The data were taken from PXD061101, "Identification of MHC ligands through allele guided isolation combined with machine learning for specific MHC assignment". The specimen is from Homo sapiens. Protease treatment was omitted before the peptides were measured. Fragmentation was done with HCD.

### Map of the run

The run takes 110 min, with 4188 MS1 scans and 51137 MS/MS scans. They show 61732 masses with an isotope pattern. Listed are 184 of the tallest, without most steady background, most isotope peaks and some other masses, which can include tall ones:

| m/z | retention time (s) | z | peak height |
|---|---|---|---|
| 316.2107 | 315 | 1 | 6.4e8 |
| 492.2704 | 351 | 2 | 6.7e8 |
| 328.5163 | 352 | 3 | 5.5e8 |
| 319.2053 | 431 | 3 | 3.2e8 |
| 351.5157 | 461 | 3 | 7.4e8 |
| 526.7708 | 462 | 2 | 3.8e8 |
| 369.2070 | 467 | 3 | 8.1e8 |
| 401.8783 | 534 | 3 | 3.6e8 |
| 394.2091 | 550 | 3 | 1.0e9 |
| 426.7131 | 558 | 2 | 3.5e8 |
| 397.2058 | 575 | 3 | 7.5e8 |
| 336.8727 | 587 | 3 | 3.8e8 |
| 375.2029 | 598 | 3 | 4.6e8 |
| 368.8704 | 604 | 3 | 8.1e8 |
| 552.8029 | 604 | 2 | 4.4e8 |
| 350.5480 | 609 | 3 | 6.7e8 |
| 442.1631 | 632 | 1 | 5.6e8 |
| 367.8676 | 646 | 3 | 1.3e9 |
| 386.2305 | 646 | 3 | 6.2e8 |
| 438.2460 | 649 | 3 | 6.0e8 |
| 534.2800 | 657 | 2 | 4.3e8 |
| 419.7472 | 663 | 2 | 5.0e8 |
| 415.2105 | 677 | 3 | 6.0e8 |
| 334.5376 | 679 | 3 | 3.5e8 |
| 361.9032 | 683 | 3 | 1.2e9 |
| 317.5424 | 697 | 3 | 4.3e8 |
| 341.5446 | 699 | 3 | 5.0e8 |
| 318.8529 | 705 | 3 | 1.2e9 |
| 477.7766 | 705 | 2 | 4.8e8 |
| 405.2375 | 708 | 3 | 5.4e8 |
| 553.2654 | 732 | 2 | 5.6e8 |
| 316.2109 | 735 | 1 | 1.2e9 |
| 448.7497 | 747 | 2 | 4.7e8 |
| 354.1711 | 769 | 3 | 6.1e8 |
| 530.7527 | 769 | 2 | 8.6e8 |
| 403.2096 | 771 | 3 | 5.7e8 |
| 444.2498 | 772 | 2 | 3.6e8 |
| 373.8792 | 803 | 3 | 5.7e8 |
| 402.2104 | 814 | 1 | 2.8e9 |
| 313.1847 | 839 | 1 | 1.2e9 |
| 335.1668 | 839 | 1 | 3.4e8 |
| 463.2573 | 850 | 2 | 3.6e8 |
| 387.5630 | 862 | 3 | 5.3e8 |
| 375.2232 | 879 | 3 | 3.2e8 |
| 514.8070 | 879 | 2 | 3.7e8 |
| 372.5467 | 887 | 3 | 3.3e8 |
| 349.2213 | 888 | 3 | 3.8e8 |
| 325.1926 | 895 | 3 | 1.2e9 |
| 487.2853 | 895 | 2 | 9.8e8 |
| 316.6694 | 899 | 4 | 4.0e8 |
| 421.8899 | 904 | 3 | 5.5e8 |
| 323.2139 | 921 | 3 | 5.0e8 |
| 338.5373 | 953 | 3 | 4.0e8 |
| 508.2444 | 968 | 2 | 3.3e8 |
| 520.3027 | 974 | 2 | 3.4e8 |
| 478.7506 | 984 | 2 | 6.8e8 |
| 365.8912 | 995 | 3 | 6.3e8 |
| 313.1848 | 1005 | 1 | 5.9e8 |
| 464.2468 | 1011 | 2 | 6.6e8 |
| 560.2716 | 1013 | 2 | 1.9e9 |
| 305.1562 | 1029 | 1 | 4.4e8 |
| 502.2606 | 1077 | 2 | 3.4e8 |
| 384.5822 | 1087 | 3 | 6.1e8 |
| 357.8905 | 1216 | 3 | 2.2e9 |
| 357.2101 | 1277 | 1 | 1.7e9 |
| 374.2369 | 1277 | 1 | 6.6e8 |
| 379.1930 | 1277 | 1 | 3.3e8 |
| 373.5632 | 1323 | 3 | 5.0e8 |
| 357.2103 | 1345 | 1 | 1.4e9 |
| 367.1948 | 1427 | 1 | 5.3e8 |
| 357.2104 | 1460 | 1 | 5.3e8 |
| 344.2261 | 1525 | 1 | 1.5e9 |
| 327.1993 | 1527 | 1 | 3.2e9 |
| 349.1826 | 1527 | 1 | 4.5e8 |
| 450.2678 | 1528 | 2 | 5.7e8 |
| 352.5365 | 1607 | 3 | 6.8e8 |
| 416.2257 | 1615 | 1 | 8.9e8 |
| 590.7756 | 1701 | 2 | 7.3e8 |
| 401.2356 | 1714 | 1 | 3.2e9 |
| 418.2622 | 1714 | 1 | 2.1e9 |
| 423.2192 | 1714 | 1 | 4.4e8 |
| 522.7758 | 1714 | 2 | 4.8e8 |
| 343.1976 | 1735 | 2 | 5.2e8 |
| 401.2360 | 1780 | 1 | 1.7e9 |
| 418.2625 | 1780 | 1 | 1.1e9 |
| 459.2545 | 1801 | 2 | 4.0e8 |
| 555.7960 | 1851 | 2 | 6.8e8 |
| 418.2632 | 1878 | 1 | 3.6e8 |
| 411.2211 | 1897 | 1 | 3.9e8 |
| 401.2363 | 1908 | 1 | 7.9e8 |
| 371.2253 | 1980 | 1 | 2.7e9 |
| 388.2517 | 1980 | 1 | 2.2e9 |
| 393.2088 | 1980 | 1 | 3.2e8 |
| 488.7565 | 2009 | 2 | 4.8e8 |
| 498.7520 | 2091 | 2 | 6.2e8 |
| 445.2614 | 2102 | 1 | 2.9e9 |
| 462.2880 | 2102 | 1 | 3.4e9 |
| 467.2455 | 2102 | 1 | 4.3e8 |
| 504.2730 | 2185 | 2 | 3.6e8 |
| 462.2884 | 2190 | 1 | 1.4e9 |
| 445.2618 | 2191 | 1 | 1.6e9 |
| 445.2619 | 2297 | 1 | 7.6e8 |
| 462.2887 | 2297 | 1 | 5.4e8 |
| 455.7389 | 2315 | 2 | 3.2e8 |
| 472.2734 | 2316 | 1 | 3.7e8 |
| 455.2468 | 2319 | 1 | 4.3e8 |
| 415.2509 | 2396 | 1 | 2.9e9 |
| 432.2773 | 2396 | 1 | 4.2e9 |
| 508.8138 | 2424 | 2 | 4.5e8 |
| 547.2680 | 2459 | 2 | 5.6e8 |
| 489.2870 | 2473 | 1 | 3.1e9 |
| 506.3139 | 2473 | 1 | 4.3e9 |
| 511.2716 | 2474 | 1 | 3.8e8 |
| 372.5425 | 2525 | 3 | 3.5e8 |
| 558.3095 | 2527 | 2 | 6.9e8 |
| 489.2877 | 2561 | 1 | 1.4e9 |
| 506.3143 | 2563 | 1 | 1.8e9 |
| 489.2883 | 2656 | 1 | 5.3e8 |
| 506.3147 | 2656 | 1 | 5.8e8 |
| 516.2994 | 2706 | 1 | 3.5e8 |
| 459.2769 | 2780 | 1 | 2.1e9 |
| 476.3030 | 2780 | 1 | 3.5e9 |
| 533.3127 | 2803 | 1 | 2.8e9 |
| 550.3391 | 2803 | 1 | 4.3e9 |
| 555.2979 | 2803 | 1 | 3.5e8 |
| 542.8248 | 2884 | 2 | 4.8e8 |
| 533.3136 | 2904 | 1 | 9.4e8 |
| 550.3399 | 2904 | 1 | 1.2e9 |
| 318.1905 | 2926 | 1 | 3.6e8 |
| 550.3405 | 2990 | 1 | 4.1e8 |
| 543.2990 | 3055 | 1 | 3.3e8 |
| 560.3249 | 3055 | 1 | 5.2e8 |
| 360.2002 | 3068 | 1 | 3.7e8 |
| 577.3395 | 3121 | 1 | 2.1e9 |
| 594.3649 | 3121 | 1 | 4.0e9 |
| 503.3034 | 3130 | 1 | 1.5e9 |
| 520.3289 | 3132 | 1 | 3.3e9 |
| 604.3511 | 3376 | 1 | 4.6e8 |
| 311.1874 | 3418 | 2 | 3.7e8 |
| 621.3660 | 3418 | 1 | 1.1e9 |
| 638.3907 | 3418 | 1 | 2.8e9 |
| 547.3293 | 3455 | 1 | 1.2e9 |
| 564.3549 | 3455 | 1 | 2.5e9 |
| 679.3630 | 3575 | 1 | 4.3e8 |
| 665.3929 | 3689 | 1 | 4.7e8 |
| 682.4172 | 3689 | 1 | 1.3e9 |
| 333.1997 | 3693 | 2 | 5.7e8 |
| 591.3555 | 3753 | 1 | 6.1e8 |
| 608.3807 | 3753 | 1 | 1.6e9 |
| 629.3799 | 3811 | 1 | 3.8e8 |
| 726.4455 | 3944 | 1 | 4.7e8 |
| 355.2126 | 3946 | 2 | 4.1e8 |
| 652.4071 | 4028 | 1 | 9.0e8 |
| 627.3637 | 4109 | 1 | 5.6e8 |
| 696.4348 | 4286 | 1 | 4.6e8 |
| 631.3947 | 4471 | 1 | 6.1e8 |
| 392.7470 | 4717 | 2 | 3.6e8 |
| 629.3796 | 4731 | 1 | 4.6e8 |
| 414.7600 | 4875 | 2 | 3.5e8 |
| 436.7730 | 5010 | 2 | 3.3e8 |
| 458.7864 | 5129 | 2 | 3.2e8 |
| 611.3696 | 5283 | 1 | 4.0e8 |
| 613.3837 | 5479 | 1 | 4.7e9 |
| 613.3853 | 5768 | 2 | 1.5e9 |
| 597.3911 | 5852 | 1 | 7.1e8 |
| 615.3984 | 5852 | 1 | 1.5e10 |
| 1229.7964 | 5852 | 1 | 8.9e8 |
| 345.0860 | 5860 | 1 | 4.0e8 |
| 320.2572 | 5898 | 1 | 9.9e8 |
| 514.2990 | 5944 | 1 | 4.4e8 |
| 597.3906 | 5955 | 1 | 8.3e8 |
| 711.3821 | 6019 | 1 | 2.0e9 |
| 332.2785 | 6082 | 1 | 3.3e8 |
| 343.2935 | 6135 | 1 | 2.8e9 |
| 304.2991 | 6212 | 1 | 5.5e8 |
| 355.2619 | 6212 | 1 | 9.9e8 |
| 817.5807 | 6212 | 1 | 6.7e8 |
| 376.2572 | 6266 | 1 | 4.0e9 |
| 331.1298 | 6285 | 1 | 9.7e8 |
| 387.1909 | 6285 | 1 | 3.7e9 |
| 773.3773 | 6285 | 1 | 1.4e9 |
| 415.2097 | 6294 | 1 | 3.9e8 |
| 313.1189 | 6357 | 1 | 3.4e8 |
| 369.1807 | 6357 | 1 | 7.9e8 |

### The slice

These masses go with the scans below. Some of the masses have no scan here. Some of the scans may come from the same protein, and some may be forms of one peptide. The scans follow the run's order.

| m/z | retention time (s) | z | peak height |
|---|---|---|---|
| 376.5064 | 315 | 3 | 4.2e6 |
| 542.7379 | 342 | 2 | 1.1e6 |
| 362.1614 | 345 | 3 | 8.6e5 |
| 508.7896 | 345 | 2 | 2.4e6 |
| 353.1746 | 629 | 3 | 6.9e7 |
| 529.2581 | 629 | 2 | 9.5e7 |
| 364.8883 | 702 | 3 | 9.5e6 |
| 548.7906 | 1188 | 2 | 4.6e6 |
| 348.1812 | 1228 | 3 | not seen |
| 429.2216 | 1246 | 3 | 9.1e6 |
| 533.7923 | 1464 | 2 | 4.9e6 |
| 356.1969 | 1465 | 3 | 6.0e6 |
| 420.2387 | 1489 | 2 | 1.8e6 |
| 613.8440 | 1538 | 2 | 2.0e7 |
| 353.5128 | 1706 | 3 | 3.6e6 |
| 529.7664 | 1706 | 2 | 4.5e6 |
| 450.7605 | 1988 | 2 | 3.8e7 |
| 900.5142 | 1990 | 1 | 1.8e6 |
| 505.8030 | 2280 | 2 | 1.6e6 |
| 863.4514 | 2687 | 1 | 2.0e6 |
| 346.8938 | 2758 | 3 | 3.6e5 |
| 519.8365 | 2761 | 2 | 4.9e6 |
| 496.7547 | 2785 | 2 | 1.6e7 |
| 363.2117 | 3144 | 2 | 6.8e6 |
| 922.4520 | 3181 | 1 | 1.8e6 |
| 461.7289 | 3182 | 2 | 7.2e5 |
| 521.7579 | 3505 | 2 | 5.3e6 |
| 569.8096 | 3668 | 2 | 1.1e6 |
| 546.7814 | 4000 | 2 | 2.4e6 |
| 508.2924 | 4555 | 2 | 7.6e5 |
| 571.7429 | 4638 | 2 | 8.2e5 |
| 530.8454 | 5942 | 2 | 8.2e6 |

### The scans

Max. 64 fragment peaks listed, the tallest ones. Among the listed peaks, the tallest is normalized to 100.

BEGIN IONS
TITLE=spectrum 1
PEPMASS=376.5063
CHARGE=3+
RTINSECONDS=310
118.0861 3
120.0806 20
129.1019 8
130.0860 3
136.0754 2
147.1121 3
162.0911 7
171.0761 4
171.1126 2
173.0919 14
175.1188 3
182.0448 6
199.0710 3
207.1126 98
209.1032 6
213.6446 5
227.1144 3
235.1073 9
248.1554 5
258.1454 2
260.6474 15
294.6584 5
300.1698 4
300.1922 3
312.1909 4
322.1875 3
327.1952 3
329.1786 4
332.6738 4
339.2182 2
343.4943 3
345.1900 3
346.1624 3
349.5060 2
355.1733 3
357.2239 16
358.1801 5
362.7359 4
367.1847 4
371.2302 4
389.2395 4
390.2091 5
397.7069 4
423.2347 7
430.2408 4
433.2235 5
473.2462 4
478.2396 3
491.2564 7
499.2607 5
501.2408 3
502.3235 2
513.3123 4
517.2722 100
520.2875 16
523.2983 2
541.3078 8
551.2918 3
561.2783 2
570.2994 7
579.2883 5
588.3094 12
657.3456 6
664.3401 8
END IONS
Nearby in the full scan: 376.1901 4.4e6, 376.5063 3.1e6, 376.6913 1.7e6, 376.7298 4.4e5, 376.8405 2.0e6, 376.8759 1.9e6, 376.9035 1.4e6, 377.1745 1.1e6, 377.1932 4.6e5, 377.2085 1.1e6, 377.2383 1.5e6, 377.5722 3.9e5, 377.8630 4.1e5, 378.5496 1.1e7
Candidate: DM(ox)AHHPTFR, confident, 99%
Source protein: Lethal(3)malignant brain tumor-like protein 2 (L3MBTL2, Q969R5)
Fragment assignments: [(120.08, "imm(F)"), (520.29, "y(4)"), (260.65, "y(4)++"), (423.23, "y(3)"), (657.35, "y(5)"), (433.22, "y(7)++"), (329.18, "y(5)++"), (397.71, "y(6)++"), (355.17, "p-CH4SO+++"), (175.12, "y(1)"), (199.07, "b(2)-CH4SO"), (322.19, "y(2)")]

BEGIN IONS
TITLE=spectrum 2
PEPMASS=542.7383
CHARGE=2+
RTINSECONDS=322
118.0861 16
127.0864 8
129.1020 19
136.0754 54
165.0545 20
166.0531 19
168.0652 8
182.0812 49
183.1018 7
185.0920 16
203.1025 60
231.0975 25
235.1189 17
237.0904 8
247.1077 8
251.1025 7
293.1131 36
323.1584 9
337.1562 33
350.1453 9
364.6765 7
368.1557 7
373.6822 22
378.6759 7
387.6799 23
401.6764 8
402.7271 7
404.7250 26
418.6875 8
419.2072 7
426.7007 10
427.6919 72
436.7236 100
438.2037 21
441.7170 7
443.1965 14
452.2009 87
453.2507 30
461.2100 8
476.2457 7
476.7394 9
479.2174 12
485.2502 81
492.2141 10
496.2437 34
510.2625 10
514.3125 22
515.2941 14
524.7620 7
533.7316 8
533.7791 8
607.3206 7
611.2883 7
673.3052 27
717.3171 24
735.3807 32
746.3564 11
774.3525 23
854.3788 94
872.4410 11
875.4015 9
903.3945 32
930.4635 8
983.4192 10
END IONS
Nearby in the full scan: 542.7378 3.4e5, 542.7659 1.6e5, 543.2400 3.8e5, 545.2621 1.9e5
Candidate: TEHRSYEY, confident, 99%
Source protein: Zinc finger protein 709 (ZNF709, Q8N972)
Fragment assignments: [(854.38, "y(6)"), (452.20, "b(7)++"), (427.69, "y(6)++"), (203.10, "a(2)"), (136.08, "imm(Y)"), (182.08, "y(1)"), (293.11, "y(2)-H2O"), (903.39, "b(7)"), (231.10, "b(2)"), (717.32, "y(5)"), (387.68, "b(6)++"), (774.35, "b(6)"), (443.20, "b(7)-H2O++"), (746.36, "a(6)"), (983.42, "y(7)"), (492.21, "y(7)++"), (875.40, "a(7)"), (350.15, "b(3)-H2O"), (418.69, "y(6)-H2O++"), (533.73, "p-H2O++"), (611.29, "b(5)"), (378.68, "b(6)-H2O++"), (251.10, "int(SY)"), (368.16, "b(3)")]

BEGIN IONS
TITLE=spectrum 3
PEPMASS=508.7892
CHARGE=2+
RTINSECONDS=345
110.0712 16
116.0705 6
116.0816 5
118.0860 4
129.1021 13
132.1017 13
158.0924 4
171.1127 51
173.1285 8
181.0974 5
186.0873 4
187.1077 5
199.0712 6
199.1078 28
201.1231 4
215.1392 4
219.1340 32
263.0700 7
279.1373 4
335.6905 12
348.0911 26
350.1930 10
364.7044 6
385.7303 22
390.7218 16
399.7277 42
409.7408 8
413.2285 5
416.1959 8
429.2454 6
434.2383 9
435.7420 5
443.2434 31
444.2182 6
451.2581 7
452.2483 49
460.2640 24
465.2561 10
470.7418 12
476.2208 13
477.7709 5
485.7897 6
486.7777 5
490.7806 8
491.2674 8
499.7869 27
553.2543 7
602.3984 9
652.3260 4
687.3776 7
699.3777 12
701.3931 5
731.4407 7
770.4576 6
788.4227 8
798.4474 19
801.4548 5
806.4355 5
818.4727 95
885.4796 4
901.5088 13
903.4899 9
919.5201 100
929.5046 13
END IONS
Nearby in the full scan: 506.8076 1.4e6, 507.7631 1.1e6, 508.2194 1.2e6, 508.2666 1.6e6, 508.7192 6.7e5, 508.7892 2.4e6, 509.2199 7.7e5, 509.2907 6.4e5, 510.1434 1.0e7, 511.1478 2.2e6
Candidate: PTSERKVSL, confident, 99%
Source protein: Kinetochore protein NDC80 homolog (NDC80, O14777)
Fragment assignments: [(919.52, "y(8)"), (818.47, "y(7)"), (171.11, "a(2)"), (399.73, "b(7)++"), (219.13, "y(2)"), (443.24, "b(8)++"), (199.11, "b(2)"), (499.79, "p-H2O++"), (460.26, "y(8)++"), (798.45, "b(7)"), (390.72, "b(7)-H2O++"), (132.10, "y(1)"), (901.51, "y(8)-H2O"), (699.38, "b(6)"), (350.19, "b(6)++"), (602.40, "y(5)"), (434.24, "b(8)-H2O++"), (409.74, "y(7)++"), (731.44, "y(6)"), (451.26, "y(8)-H2O++"), (770.46, "a(7)"), (187.11, "int(VS)"), (181.10, "b(2)-H2O"), (215.14, "y(4)-NH3++"), (885.48, "b(8)"), (201.12, "y(2)-H2O")]

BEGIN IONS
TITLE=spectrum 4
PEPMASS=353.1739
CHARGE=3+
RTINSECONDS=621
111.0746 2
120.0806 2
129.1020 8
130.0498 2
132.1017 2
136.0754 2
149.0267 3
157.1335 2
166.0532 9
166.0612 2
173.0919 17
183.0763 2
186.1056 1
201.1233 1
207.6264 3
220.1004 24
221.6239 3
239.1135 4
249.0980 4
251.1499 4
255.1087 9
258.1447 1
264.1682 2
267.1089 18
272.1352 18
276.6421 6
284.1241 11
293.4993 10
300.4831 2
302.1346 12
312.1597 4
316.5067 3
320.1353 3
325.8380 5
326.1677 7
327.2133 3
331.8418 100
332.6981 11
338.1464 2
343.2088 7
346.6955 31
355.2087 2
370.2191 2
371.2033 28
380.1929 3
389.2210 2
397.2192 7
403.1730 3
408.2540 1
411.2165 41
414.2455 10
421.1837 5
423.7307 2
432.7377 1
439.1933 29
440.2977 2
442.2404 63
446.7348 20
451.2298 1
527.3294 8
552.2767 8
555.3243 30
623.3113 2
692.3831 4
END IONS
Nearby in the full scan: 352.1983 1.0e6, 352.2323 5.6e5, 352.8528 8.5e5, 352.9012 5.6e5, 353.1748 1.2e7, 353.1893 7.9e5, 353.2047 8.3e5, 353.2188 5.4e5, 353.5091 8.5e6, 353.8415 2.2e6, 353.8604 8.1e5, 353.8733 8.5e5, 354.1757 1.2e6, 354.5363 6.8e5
Candidate: DRVAIHEAM(ox), confident, 99%
Source protein: DNA replication licensing factor MCM5 (MCM5, P33992)
Fragment assignments: [(331.84, "p-CH4SO+++"), (442.24, "b(4)"), (411.22, "b(7)++"), (346.70, "b(6)++"), (555.32, "b(5)"), (439.19, "y(4)-CH4SO"), (371.20, "b(3)"), (446.73, "b(8)++"), (272.14, "b(2)"), (267.11, "int(HE)"), (173.09, "y(2)-CH4SO"), (302.13, "y(3)-CH4SO"), (414.25, "a(4)"), (255.11, "b(2)-NH3"), (166.05, "y(1)"), (527.33, "a(5)"), (552.28, "y(5)-CH4SO"), (343.21, "a(3)"), (251.15, "int(IH)"), (692.38, "b(6)"), (239.11, "int(HE-CO)"), (249.10, "int(HE-H2O)"), (380.19, "int(IHE)"), (327.21, "int(RVA)"), (320.14, "int(HEA-H2O)"), (221.62, "b(4)++"), (623.31, "y(6)-CH4SO"), (338.15, "int(HEA)"), (440.30, "int(RVAI)"), (186.11, "b(3)++"), (451.23, "int(AIHE)")]

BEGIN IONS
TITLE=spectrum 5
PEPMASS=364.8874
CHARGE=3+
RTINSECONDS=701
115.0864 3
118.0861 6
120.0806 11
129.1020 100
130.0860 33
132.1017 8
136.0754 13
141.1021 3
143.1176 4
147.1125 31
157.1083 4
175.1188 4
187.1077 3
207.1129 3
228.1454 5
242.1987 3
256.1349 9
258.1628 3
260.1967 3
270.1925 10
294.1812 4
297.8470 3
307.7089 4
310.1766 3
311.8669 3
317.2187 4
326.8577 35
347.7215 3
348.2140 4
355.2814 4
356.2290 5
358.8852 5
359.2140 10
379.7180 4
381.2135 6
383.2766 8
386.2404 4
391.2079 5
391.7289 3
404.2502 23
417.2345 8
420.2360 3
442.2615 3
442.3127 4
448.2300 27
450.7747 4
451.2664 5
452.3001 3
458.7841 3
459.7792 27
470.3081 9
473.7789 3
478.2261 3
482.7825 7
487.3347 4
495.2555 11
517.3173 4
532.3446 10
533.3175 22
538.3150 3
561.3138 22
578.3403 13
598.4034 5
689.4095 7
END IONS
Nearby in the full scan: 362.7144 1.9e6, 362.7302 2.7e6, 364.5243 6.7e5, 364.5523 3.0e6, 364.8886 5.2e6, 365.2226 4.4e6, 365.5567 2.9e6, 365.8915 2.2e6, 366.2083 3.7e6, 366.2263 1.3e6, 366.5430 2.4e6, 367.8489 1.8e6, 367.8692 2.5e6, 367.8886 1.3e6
Candidate: RAYGLKSGLK, confident, 99%
Source protein: X-ray repair cross-complementing protein 6 (XRCC6, P12956)
Fragment assignments: [(129.10, "y(1)-H2O"), (130.09, "y(1)-NH3"), (147.11, "y(1)"), (448.23, "b(4)"), (404.25, "y(4)"), (561.31, "b(5)"), (533.32, "a(5)"), (136.08, "imm(Y)"), (359.21, "p-NH3+++"), (532.34, "y(5)"), (417.23, "b(8)++"), (689.41, "b(6)"), (358.89, "p-H2O+++"), (391.21, "b(3)"), (228.15, "b(2)"), (379.72, "b(7)-H2O++"), (386.24, "y(4)-H2O"), (317.22, "y(3)"), (473.78, "b(9)++"), (260.20, "y(2)"), (420.24, "a(4)"), (258.16, "y(5)-NH3++")]

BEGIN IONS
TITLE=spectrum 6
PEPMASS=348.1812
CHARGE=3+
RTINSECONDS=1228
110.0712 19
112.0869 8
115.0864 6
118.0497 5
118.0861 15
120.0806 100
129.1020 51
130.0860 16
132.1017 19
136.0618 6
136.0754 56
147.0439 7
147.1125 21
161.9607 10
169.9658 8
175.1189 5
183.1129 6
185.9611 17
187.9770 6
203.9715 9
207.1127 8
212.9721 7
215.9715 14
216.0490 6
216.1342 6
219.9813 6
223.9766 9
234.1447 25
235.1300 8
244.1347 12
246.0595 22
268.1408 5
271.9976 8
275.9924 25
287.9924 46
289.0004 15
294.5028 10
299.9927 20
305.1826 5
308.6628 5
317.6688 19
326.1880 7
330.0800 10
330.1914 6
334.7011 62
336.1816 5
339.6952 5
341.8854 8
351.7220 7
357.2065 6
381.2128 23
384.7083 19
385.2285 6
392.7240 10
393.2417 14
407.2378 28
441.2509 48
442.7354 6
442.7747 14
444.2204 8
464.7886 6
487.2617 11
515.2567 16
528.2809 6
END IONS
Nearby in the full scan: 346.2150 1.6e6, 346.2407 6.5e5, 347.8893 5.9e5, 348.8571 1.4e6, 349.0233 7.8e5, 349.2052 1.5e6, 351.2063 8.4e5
Candidate: GTREAFFSK, confident, 99%
Source protein: Lethal(3)malignant brain tumor-like protein 2 (L3MBTL2, Q969R5)
Fragment assignments: [(120.08, "imm(F)"), (129.10, "y(1)-H2O"), (234.14, "y(2)"), (381.21, "y(3)"), (147.11, "y(1)"), (515.26, "b(5)"), (130.09, "y(1)-NH3"), (487.26, "a(5)"), (112.09, "imm(R-NH3)"), (444.22, "b(4)"), (528.28, "y(4)"), (216.13, "y(2)-H2O"), (442.74, "y(7)++")]

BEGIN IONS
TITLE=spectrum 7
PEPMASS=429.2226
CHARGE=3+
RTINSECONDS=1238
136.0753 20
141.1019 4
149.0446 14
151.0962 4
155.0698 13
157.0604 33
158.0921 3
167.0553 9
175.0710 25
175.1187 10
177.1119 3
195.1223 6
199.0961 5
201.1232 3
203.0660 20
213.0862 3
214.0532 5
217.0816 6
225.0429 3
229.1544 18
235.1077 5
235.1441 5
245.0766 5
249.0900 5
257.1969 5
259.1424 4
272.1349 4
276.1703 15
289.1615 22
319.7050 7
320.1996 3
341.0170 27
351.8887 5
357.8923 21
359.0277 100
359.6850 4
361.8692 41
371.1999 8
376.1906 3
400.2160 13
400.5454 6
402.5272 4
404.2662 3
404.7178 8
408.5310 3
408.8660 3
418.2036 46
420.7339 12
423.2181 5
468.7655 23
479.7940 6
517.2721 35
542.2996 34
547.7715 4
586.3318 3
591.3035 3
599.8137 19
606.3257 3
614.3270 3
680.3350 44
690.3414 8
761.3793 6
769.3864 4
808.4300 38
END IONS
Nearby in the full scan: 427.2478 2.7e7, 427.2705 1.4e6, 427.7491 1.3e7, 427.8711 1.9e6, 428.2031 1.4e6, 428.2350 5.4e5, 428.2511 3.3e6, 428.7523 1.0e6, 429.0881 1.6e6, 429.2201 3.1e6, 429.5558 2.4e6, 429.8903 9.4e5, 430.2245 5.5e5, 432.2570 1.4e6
Candidate: SDFKKYVENR, confident, 99%
Source protein: Krueppel-like factor 10 (KLF10, Q13118)
Fragment assignments: [(418.20, "y(3)"), (680.34, "y(5)"), (361.87, "y(8)+++"), (808.43, "y(6)"), (517.27, "y(4)"), (542.30, "y(8)++"), (175.07, "a(2)"), (468.77, "y(7)++"), (289.16, "y(2)"), (203.07, "b(2)"), (136.08, "imm(Y)"), (599.81, "y(9)++"), (276.17, "int(FK)"), (175.12, "y(1)"), (404.72, "y(6)++"), (257.20, "int(KK)"), (423.22, "p-H2O+++"), (259.14, "y(4)++"), (769.39, "b(6)"), (272.13, "y(2)-NH3"), (376.19, "b(6)-H2O++"), (404.27, "int(FKK)"), (606.33, "b(5)"), (158.09, "y(1)-NH3"), (591.30, "y(9)-NH3++")]

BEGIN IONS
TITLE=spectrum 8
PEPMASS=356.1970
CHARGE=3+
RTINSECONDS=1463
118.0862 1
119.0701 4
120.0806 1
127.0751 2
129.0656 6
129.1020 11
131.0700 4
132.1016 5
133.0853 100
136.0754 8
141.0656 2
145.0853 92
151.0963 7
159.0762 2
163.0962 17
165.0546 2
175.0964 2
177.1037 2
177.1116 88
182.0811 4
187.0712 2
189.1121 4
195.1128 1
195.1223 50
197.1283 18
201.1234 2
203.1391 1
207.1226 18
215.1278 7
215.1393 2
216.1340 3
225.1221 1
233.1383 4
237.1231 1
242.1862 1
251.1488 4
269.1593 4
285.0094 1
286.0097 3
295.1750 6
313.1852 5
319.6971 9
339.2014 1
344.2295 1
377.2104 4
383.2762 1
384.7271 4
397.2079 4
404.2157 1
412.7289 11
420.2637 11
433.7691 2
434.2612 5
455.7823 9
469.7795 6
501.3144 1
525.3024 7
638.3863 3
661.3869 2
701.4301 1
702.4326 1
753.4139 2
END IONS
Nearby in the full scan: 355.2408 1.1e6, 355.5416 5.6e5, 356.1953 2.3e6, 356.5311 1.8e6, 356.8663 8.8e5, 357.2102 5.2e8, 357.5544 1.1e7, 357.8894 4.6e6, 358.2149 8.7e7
Candidate: EIADIKSKY, fairly confident, 90%
Source protein: Early endosome antigen 1 (EEA1, Q15075)
Fragment assignments: [(412.73, "y(7)++"), (319.70, "y(5)++"), (136.08, "imm(Y)"), (525.30, "y(4)"), (313.19, "y(8)+++"), (377.21, "y(6)++"), (397.21, "y(3)"), (182.08, "y(1)"), (638.39, "y(5)"), (215.14, "a(2)"), (753.41, "y(6)"), (225.12, "b(2)-H2O"), (404.22, "y(7)-NH3++")]

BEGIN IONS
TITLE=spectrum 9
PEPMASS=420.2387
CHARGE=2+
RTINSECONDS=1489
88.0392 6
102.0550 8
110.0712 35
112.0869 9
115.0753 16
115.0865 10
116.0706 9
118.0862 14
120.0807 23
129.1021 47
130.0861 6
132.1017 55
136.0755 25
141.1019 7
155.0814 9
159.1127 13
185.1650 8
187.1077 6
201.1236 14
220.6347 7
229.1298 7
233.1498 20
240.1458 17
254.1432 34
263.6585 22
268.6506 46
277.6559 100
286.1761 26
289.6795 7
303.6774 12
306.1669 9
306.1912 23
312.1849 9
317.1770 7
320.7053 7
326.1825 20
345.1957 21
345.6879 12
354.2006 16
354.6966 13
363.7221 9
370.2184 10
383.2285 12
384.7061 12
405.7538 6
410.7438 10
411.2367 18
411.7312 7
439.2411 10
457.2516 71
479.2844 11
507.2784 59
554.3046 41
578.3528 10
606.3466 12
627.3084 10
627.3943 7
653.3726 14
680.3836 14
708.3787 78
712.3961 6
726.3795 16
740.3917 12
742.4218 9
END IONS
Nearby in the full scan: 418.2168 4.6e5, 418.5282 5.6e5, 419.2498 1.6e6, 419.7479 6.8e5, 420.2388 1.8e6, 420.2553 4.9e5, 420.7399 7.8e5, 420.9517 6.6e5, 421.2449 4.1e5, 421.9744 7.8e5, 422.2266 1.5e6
Candidate: SVRGGPPGL, confident, 98%
Source protein: Immunoglobulin superfamily member 8 (IGSF8, Q969P0)
Fragment assignments: [(277.66, "b(6)++"), (708.38, "b(8)"), (457.25, "b(5)"), (132.10, "y(1)"), (268.65, "b(6)-H2O++"), (554.30, "b(6)"), (286.18, "y(3)"), (326.18, "b(7)++"), (411.24, "p-H2O++"), (680.38, "a(8)"), (653.37, "y(7)"), (354.70, "b(8)++"), (159.11, "a(2)"), (345.69, "b(8)-H2O++"), (383.23, "y(4)"), (439.24, "b(5)-H2O"), (370.22, "int(VRGG)"), (155.08, "int(GP)"), (112.09, "imm(R-NH3)"), (229.13, "b(5)++"), (317.18, "b(7)-H2O++"), (411.73, "p-NH3++"), (187.11, "b(2)")]

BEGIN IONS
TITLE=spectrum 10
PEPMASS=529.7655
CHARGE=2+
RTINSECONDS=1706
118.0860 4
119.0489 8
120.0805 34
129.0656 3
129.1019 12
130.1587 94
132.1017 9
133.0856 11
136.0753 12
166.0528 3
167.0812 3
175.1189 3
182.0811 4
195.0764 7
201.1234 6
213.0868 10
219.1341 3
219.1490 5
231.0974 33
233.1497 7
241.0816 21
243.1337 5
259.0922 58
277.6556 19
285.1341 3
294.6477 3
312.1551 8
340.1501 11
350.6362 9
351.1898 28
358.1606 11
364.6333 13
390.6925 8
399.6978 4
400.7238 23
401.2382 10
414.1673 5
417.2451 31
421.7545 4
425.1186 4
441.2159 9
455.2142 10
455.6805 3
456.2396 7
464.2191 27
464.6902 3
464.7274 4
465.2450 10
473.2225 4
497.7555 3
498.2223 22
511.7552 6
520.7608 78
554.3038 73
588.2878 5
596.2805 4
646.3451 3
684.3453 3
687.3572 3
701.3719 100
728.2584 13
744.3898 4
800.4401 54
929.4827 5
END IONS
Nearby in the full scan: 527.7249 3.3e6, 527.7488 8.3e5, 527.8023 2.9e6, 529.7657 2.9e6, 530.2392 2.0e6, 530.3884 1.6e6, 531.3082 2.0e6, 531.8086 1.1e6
Candidate: EEVFHREL, confident, 99%
Source protein: Transmembrane protein 43 (TMEM43, Q9BTV4)
Fragment assignments: [(701.37, "y(5)"), (520.76, "p-H2O++"), (554.30, "y(4)"), (259.09, "b(2)"), (800.44, "y(6)"), (120.08, "imm(F)"), (231.10, "a(2)"), (417.25, "y(3)"), (351.19, "y(5)++"), (464.22, "b(7)++"), (400.72, "y(6)++"), (241.08, "b(2)-H2O"), (277.66, "y(4)++"), (358.16, "b(3)"), (340.15, "b(3)-H2O"), (465.25, "y(7)++"), (455.21, "b(7)-H2O++"), (132.10, "y(1)"), (390.69, "b(6)-H2O++"), (456.24, "y(7)-H2O++"), (929.48, "y(7)"), (243.13, "y(2)-H2O"), (399.70, "b(6)++"), (285.13, "int(FH)"), (684.35, "y(5)-NH3")]

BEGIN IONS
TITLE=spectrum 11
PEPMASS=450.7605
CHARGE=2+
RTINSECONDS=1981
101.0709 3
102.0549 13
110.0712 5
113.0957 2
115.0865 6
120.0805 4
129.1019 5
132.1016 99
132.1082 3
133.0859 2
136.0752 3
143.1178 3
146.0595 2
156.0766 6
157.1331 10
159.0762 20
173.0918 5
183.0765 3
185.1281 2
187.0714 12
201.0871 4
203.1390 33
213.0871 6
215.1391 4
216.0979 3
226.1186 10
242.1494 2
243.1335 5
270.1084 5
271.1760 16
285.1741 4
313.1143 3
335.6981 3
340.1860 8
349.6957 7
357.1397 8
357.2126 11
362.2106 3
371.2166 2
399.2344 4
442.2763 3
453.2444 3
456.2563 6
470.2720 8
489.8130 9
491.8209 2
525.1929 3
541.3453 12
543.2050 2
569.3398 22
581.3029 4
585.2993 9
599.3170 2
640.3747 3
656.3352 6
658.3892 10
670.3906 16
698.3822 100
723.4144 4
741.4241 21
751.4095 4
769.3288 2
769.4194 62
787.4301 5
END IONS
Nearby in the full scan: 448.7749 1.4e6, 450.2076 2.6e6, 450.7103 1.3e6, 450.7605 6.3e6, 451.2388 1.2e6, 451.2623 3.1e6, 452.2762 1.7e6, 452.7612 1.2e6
Candidate: LERAVEAL, fairly confident, 95%
Source protein: Mitotic checkpoint serine/threonine-protein kinase BUB1 beta (BUB1B, O60566)
Fragment assignments: [(698.38, "b(6)"), (132.10, "y(1)"), (769.42, "b(7)"), (203.14, "y(2)"), (569.34, "b(5)"), (741.42, "a(7)"), (670.39, "a(6)"), (102.05, "imm(E)"), (541.35, "a(5)"), (658.39, "y(6)"), (470.27, "b(4)"), (349.70, "b(6)++"), (456.26, "int(ERAV)"), (243.13, "b(2)"), (787.43, "y(7)"), (173.09, "int(EA-CO)"), (399.23, "b(3)"), (751.41, "b(7)-H2O"), (201.09, "int(EA)"), (215.14, "a(2)"), (285.17, "b(5)++"), (442.28, "a(4)"), (640.37, "y(6)-H2O"), (183.08, "int(EA-H2O)"), (453.24, "b(4)-NH3"), (185.13, "y(2)-H2O")]

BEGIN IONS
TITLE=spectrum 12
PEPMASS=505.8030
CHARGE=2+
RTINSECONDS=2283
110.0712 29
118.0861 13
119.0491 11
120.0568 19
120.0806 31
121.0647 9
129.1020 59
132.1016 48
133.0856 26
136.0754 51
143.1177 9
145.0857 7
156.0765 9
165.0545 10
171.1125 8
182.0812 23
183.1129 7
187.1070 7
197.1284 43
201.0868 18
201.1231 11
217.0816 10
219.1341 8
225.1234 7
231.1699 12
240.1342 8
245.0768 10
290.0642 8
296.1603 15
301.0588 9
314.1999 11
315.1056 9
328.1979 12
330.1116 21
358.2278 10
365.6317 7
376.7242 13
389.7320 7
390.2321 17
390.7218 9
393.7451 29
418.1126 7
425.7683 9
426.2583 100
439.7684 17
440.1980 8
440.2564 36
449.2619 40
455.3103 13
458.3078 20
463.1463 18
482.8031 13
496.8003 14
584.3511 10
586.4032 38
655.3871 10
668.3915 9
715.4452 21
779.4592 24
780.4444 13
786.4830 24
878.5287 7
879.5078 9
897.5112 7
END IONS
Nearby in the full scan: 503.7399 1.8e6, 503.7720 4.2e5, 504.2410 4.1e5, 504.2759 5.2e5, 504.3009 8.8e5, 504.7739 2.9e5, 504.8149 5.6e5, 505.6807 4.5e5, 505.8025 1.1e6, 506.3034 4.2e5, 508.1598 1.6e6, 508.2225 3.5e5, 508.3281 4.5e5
Candidate: (pyro)-QIAEKRAVL, confident, 99%
Source protein: Immunoglobulin superfamily member 8 (IGSF8, Q969P0)
Fragment assignments: [(132.10, "y(1)"), (197.13, "a(2)"), (586.40, "y(5)"), (440.26, "b(8)++"), (393.75, "y(7)++"), (786.48, "y(7)"), (715.45, "y(6)"), (458.31, "y(4)"), (296.16, "b(3)"), (496.80, "p-H2O++"), (455.31, "int(KRAV)"), (231.17, "y(2)"), (358.23, "y(6)++"), (390.72, "b(7)++"), (879.51, "b(8)"), (225.12, "b(2)")]

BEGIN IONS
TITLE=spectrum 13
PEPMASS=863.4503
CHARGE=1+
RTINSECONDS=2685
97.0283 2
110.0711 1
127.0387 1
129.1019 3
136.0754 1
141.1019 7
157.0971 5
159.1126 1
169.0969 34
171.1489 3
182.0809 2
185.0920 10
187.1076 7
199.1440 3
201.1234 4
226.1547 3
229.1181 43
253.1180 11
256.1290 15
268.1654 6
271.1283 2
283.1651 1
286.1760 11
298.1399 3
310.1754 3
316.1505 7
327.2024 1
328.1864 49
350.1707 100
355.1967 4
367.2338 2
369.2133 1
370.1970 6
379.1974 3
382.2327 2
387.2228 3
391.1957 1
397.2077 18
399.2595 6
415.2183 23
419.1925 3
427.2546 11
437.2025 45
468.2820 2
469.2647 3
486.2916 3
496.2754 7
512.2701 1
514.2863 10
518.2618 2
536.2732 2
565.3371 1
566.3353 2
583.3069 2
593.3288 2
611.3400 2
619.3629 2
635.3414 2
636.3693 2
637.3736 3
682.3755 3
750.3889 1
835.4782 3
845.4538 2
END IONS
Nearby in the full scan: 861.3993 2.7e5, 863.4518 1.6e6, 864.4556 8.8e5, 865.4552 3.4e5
Candidate: VEVVSPAY, confident, 99%
Source protein: Endoplasmic reticulum membrane protein complex subunit 7 (EMC7, Q9NPA0)
Fragment assignments: [(350.17, "y(3)"), (328.19, "b(3)"), (437.20, "y(4)"), (229.12, "b(2)"), (169.10, "int(PA)"), (415.22, "int(EVVS)"), (256.13, "int(SPA)"), (253.12, "y(2)"), (427.25, "b(4)"), (286.18, "int(VVS)"), (185.09, "int(SP)"), (514.29, "b(5)"), (187.11, "int(VS)"), (496.28, "b(5)-H2O"), (141.10, "int(PA-CO)"), (268.17, "int(VVS-H2O)"), (399.26, "a(4)"), (157.10, "int(SP-CO)"), (201.12, "a(2)"), (355.20, "int(VSPA)"), (199.14, "int(VV)"), (486.29, "a(5)"), (419.19, "y(4)-H2O"), (171.15, "int(VV-CO)"), (682.38, "b(7)"), (182.08, "y(1)"), (536.27, "y(5)"), (518.26, "y(5)-H2O"), (611.34, "b(6)"), (593.33, "b(6)-H2O"), (635.34, "y(6)"), (159.11, "int(VS-CO)"), (136.08, "imm(Y)")]

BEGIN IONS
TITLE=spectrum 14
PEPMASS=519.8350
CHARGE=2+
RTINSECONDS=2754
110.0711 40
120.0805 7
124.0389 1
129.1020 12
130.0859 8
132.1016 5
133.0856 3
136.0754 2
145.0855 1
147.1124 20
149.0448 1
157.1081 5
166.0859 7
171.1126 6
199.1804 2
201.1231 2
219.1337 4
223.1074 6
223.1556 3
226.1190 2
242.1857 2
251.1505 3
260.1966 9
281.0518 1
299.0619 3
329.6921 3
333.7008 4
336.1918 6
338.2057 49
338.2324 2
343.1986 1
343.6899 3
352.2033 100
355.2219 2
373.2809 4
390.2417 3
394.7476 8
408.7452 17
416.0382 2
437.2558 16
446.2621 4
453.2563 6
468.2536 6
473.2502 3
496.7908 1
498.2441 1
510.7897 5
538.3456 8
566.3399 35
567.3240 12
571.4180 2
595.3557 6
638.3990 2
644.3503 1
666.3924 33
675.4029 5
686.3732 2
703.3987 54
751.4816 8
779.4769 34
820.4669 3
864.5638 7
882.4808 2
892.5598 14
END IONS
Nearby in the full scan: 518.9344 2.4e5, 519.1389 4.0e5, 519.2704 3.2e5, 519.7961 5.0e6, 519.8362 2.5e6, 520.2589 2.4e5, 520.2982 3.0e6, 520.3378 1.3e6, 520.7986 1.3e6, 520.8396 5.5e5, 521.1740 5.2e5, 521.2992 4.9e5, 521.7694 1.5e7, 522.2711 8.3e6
Candidate: RVPDVVLIK, confident, 99%
Source protein: 60S ribosomal export protein NMD3 (NMD3, Q96D46)
Fragment assignments: [(779.48, "b(7)"), (666.39, "b(6)"), (147.11, "y(1)"), (892.56, "b(8)"), (567.32, "b(5)"), (129.10, "y(1)-H2O"), (260.20, "y(2)"), (751.48, "a(7)"), (130.09, "y(1)-NH3"), (864.56, "a(8)"), (468.25, "b(4)"), (333.70, "b(6)++"), (373.28, "y(3)"), (390.24, "b(7)++"), (638.40, "a(6)"), (571.42, "y(5)"), (242.19, "y(2)-H2O"), (226.12, "b(4)-NH3++")]
Likely interfering peptide: RPAQLHIGF [z=2] - y(1) 166.09, y(2) 223.11, y(3) 336.19, b(4) 453.26, y(4) 473.25, b(5) 566.34, b(6) 703.40, y(8) 882.48

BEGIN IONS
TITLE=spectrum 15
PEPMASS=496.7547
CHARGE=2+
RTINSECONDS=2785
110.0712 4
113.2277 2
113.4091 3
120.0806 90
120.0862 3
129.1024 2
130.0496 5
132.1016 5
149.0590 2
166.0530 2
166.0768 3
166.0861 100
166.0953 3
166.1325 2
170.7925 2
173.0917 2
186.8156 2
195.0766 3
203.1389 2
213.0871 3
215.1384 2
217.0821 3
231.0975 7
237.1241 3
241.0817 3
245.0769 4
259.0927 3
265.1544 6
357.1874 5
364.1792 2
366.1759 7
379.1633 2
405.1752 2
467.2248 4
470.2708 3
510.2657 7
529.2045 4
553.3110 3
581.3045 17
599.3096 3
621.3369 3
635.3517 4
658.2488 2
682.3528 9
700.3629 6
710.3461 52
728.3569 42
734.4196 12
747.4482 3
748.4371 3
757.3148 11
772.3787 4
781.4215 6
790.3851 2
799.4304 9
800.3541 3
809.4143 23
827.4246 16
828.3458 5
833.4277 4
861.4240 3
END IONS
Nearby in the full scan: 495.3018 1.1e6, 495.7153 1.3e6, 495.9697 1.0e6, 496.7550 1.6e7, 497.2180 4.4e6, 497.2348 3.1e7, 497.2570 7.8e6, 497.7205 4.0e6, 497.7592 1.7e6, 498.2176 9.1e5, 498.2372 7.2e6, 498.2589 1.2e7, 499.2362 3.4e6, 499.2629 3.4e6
Candidate: EEIRAEVF, confident, 98%
Source protein: Mitotic checkpoint serine/threonine-protein kinase BUB1 beta (BUB1B, O60566)
Fragment assignments: [(166.09, "y(1)"), (120.08, "imm(F)"), (710.35, "b(6)-H2O"), (728.36, "b(6)"), (809.41, "b(7)-H2O"), (581.30, "b(5)-H2O"), (827.42, "b(7)"), (734.42, "y(6)"), (799.43, "a(7)"), (510.27, "b(4)-H2O"), (231.10, "a(2)"), (700.36, "a(6)"), (265.15, "y(2)"), (357.19, "int(RAE)"), (259.09, "b(2)"), (241.08, "b(2)-H2O"), (470.27, "int(EIRA)"), (621.34, "y(5)"), (599.31, "b(5)")]

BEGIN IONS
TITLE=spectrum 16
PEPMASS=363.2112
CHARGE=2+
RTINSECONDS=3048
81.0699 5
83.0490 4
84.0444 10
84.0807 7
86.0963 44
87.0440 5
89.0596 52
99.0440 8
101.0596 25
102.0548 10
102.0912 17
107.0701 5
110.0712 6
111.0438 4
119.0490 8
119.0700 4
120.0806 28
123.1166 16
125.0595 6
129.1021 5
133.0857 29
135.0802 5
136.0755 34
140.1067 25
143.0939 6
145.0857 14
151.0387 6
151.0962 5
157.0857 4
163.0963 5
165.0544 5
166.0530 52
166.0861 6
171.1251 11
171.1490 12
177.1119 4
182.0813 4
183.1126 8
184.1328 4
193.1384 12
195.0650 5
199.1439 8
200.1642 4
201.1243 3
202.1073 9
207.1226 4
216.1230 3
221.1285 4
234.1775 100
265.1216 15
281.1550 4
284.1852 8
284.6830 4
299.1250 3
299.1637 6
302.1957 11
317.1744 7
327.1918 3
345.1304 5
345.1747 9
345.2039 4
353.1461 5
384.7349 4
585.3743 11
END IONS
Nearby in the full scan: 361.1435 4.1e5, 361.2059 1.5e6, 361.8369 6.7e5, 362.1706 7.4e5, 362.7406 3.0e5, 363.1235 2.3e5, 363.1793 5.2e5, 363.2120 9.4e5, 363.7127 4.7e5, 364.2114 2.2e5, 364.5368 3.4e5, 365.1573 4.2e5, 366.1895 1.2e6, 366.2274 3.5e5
Candidate: unknown

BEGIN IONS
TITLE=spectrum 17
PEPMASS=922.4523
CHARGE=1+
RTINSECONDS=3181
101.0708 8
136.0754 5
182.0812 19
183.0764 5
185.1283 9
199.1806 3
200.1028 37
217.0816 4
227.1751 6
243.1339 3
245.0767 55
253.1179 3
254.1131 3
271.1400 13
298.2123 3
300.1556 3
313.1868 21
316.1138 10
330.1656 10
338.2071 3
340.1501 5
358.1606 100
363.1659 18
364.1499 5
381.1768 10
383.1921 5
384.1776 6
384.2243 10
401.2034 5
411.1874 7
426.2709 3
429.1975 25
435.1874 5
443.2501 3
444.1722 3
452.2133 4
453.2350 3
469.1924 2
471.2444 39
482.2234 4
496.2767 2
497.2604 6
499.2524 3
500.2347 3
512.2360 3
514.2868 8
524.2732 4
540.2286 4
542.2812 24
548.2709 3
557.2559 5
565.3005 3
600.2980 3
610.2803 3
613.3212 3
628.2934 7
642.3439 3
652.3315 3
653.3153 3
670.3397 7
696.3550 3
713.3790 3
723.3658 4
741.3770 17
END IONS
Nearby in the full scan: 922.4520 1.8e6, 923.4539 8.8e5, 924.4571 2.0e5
Candidate: DEILAQAY, confident, 99%
Source protein: Separin (ESPL1, Q14674)
Fragment assignments: [(358.16, "b(3)"), (245.08, "b(2)"), (471.24, "b(4)"), (200.10, "int(AQ)"), (542.28, "b(5)"), (313.19, "int(LAQ)"), (182.08, "y(1)"), (363.17, "y(3)-H2O"), (741.38, "b(7)"), (271.14, "int(AQA)"), (381.18, "y(3)"), (384.22, "int(LAQA)"), (330.17, "a(3)"), (185.13, "int(LA)"), (514.29, "a(5)"), (101.07, "imm(Q)"), (670.34, "b(6)"), (227.18, "int(IL)"), (435.19, "y(4)-NH3"), (136.08, "imm(Y)"), (524.27, "b(5)-H2O"), (452.21, "y(4)"), (217.08, "a(2)"), (723.37, "b(7)-H2O"), (298.21, "int(ILA)"), (642.34, "a(6)"), (253.12, "y(2)"), (426.27, "int(ILAQ)"), (453.24, "b(4)-H2O"), (243.13, "int(EI)"), (565.30, "y(5)"), (443.25, "a(4)"), (713.38, "a(7)"), (652.33, "b(6)-H2O"), (548.27, "y(5)-NH3"), (199.18, "int(IL-CO)"), (653.32, "b(6)-NH3")]

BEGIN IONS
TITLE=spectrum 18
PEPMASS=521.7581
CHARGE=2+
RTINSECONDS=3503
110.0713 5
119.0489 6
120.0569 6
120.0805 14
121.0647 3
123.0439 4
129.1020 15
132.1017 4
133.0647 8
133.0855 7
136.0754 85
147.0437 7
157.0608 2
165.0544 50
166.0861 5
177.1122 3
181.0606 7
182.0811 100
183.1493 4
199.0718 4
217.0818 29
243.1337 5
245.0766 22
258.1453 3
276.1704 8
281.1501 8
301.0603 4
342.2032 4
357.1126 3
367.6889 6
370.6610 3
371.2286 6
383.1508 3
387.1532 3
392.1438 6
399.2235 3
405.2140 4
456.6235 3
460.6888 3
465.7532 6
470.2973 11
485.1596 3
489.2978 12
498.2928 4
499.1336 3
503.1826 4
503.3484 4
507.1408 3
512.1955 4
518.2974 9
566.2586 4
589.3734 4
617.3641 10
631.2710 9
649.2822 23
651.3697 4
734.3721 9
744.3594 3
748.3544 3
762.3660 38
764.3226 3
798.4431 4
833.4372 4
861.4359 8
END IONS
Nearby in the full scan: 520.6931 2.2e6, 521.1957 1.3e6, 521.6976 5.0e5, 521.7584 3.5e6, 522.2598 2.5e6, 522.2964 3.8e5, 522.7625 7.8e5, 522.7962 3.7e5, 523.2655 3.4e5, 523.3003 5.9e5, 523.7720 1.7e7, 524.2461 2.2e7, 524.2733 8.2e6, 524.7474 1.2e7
Candidate: DEFKELVY, confident, 98%
Source protein: X-ray repair cross-complementing protein 6 (XRCC6, P12956)
Fragment assignments: [(182.08, "y(1)"), (136.08, "imm(Y)"), (762.37, "b(6)"), (217.08, "a(2)"), (649.28, "b(5)"), (245.08, "b(2)"), (120.08, "imm(F)"), (470.30, "int(KELV)"), (631.27, "b(5)-H2O"), (734.37, "a(6)"), (518.30, "int(FKEL)"), (861.44, "b(7)"), (276.17, "int(FK)"), (281.15, "y(2)"), (392.14, "b(3)"), (371.23, "int(KEL)"), (243.13, "int(EL)"), (798.44, "y(6)"), (651.37, "y(5)"), (833.44, "a(7)"), (405.21, "int(EFK)"), (342.20, "int(ELV)"), (258.15, "int(KE)"), (744.36, "b(6)-H2O")]

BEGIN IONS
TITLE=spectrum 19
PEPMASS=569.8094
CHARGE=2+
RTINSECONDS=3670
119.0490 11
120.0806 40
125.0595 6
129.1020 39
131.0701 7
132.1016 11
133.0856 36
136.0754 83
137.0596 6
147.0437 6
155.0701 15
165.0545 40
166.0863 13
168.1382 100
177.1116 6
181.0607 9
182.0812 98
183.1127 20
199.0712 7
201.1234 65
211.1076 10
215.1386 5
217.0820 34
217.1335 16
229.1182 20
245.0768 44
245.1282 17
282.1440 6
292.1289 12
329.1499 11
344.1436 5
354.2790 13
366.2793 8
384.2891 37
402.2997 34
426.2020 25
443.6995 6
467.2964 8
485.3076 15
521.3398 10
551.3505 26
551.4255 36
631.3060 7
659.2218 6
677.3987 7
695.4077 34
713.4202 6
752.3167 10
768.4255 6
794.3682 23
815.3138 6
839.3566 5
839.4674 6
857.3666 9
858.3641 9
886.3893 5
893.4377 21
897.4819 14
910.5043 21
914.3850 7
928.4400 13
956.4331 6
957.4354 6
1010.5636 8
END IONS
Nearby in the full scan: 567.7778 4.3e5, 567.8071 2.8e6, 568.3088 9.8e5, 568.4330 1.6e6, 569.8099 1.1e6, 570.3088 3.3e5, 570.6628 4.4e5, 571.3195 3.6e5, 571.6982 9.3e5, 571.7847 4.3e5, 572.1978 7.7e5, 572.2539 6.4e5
Candidate: EVAAKTLPFY, confident, 99%
Source protein: Puromycin-sensitive aminopeptidase-like protein (NPEPPSL1, A6NEC2) (or a close relative)
Fragment assignments: [(182.08, "y(1)"), (136.08, "imm(Y)"), (201.12, "a(2)"), (120.08, "imm(F)"), (695.41, "b(7)-H2O"), (426.20, "y(3)"), (910.50, "y(8)"), (229.12, "b(2)"), (329.15, "y(2)"), (211.11, "b(2)-H2O"), (713.42, "b(7)"), (839.47, "y(7)"), (282.14, "b(3)-H2O"), (768.43, "y(6)")]

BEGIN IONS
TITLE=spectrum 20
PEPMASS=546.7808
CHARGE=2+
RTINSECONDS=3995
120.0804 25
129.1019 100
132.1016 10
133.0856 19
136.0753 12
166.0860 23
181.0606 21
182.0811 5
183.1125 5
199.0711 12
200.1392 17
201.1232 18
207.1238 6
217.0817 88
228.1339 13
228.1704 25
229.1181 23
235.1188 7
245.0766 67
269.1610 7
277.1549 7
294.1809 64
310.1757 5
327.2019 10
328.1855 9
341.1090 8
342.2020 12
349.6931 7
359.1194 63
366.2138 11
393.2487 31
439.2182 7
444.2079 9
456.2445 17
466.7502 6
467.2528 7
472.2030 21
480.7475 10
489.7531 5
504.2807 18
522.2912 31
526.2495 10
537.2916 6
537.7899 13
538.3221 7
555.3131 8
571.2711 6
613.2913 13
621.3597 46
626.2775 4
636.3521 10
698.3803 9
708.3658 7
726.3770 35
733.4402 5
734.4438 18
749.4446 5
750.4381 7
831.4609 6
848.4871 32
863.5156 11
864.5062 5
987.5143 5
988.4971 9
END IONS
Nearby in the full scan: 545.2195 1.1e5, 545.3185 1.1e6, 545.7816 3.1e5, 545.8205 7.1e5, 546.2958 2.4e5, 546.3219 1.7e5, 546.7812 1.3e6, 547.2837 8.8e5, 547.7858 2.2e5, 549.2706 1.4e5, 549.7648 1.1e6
Candidate: DENLVEVKF, confident, 99%
Source protein: Puromycin-sensitive aminopeptidase-like protein (NPEPPSL1, A6NEC2) (or a close relative)
Fragment assignments: [(217.08, "a(2)"), (245.08, "b(2)"), (294.18, "y(2)"), (359.12, "b(3)"), (621.36, "y(5)"), (848.49, "y(7)"), (522.29, "y(4)"), (393.25, "y(3)"), (120.08, "imm(F)"), (228.17, "int(VK)"), (229.12, "int(VE)"), (166.09, "y(1)"), (472.20, "b(4)"), (201.12, "int(VE-CO)"), (734.44, "y(6)"), (504.28, "y(4)-H2O"), (200.14, "int(NL-CO)"), (456.24, "int(ENLV)"), (228.13, "int(NL)"), (342.20, "int(LVE)"), (327.20, "int(NLV)"), (444.21, "a(4)"), (328.19, "int(VEV)"), (341.11, "b(3)-H2O"), (277.15, "y(2)-NH3"), (831.46, "y(7)-NH3"), (571.27, "b(5)"), (310.18, "int(VEV-H2O)")]

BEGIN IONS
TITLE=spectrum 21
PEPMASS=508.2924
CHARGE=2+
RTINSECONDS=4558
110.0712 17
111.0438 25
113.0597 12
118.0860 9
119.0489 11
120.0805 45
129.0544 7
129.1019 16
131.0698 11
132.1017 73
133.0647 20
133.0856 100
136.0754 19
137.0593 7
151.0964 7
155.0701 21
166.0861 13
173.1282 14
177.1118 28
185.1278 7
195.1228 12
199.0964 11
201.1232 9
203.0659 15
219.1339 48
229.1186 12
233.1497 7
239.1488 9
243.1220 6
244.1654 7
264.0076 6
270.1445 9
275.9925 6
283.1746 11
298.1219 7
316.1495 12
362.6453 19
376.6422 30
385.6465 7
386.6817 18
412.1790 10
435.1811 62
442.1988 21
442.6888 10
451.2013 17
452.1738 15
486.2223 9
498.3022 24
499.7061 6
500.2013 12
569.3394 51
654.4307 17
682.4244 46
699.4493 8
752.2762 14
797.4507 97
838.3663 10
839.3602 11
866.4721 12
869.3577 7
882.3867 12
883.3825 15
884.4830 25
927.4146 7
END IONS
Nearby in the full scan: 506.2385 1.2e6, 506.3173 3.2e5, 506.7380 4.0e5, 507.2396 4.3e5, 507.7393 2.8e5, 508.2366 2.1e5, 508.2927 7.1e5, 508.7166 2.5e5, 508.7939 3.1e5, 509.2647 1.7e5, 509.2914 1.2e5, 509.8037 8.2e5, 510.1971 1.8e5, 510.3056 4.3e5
Candidate: KTPKNLDSL, fairly confident, 95%
Source protein: Beta/gamma crystallin domain-containing protein 1 (CRYBG1, Q9Y4K1)
Fragment assignments: [(797.45, "b(7)"), (132.10, "y(1)"), (569.34, "b(5)"), (219.13, "y(2)"), (682.42, "b(6)"), (884.48, "b(8)"), (654.43, "a(6)"), (866.47, "b(8)-H2O"), (316.15, "y(3)-H2O"), (201.12, "y(2)-H2O")]

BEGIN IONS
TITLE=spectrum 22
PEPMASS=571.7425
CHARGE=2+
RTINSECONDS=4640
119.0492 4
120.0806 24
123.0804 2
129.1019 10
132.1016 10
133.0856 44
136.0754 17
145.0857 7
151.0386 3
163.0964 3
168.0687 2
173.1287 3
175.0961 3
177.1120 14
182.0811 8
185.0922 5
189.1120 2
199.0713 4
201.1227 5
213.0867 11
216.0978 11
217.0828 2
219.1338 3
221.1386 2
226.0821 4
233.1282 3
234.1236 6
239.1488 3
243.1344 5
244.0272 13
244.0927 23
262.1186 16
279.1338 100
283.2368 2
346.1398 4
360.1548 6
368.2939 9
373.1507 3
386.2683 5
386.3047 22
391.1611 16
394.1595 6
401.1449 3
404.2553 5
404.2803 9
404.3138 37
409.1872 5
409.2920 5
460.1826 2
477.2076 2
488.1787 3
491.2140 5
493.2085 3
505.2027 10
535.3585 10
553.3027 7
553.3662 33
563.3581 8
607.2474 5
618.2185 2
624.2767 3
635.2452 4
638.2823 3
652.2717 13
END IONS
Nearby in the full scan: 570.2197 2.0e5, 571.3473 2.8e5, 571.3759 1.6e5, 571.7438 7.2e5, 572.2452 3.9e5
Candidate: NEFNFPDPY, confident, 99%
Source protein: 4'-phosphopantetheine phosphatase (PANK4, Q9NVE7)
Fragment assignments: [(279.13, "y(2)"), (120.08, "imm(F)"), (244.09, "b(2)"), (136.08, "imm(Y)"), (391.16, "b(3)"), (262.12, "int(FN)"), (652.27, "b(5)"), (213.09, "int(PD)"), (216.10, "a(2)"), (505.20, "b(4)"), (182.08, "y(1)"), (234.12, "int(FN-CO)"), (360.15, "int(FPD)"), (394.16, "y(3)"), (185.09, "int(PD-CO)"), (491.21, "y(4)"), (409.19, "int(FNF)"), (226.08, "b(2)-H2O"), (635.25, "b(5)-NH3"), (488.18, "b(4)-NH3"), (638.28, "y(5)"), (624.28, "a(5)"), (373.15, "b(3)-H2O"), (477.21, "a(4)")]

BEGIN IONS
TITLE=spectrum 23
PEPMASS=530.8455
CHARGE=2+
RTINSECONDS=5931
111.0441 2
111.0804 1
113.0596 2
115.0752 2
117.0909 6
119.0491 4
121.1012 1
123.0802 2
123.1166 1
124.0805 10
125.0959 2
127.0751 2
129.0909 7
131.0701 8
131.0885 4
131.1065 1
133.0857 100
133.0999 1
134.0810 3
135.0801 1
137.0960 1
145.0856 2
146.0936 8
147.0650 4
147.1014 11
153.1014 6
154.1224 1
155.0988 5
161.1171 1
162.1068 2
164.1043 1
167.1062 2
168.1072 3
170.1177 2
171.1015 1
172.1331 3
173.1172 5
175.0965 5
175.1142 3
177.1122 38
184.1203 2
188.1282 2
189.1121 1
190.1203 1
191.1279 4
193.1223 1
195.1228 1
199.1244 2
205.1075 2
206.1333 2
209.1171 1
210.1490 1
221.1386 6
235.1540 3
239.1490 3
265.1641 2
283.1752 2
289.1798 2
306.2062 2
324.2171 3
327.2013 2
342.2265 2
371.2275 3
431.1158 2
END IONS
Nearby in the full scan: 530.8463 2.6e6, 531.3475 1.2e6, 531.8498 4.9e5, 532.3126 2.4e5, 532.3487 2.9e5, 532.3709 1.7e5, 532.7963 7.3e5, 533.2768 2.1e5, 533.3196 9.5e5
Candidate: no confident match

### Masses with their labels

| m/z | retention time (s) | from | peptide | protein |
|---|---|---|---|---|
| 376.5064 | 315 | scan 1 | DM(ox)AHHPTFR | L3MBTL2 |
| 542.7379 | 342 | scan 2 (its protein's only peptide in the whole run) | TEHRSYEY | ZNF709 (rests on one peptide) |
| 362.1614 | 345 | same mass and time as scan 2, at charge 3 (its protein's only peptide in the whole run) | TEHRSYEY | ZNF709 (rests on one peptide) |
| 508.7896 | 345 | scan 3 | PTSERKVSL | NDC80 |
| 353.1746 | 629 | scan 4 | DRVAIHEAM(ox) | MCM5 |
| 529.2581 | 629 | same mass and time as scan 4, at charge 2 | DRVAIHEAM(ox) | MCM5 |
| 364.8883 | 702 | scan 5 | RAYGLKSGLK | XRCC6 |
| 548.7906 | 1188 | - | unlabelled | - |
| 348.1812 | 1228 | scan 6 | GTREAFFSK | L3MBTL2 |
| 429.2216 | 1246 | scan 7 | SDFKKYVENR | KLF10 |
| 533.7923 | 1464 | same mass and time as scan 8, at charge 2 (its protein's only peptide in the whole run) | EIADIKSKY | EEA1 (rests on one peptide) |
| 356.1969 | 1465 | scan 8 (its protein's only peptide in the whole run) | EIADIKSKY | EEA1 (rests on one peptide) |
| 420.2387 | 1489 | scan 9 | SVRGGPPGL | IGSF8 |
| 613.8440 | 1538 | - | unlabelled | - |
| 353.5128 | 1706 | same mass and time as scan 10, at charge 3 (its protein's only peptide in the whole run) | EEVFHREL | TMEM43 (rests on one peptide) |
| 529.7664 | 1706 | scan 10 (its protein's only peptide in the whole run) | EEVFHREL | TMEM43 (rests on one peptide) |
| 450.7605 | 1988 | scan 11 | LERAVEAL | BUB1B |
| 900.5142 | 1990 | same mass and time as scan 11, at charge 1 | LERAVEAL | BUB1B |
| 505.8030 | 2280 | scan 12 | (pyro)-QIAEKRAVL | IGSF8 |
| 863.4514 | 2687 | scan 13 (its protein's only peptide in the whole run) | VEVVSPAY | EMC7 (rests on one peptide) |
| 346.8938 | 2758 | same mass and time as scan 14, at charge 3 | RVPDVVLIK | NMD3 |
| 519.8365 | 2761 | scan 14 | RVPDVVLIK | NMD3 |
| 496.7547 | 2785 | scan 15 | EEIRAEVF | BUB1B |
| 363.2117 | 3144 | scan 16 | unlabelled | - |
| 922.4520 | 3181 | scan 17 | DEILAQAY | ESPL1 |
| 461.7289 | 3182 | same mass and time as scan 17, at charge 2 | DEILAQAY | ESPL1 |
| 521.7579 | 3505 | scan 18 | DEFKELVY | XRCC6 |
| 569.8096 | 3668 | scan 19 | EVAAKTLPFY | NPEPPSL1 (or a close relative) |
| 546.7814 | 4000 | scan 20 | DENLVEVKF | NPEPPSL1 (or a close relative) |
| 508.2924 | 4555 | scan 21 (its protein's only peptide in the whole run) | KTPKNLDSL | CRYBG1 (rests on one peptide) |
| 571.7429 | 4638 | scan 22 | NEFNFPDPY | PANK4 |
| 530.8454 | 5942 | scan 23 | unlabelled | - |

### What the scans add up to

- Scans 1 and 6: 2 peptides of Lethal(3)malignant brain tumor-like protein 2 (L3MBTL2, Q969R5). These scans cover residues 97-105 and 396-404 of its 705 residues.
- Scans 5 and 18: 2 peptides of X-ray repair cross-complementing protein 6 (XRCC6, P12956). These scans cover residues 523-530 and 586-595 of its 609 residues.
- Scans 9 and 12: 2 peptides of Immunoglobulin superfamily member 8 (IGSF8, Q969P0). These scans cover residues 285-293 and 465-473 of its 613 residues.
- Scans 11 and 15: 2 peptides of Mitotic checkpoint serine/threonine-protein kinase BUB1 beta (BUB1B, O60566). These scans cover residues 102-109 and 413-420 of its 1050 residues.
- Scans 19 and 20: 2 peptides of Puromycin-sensitive aminopeptidase-like protein (NPEPPSL1, A6NEC2). These scans cover residues 227-235 and 283-292 of its 478 residues. Each could also come from a close relative.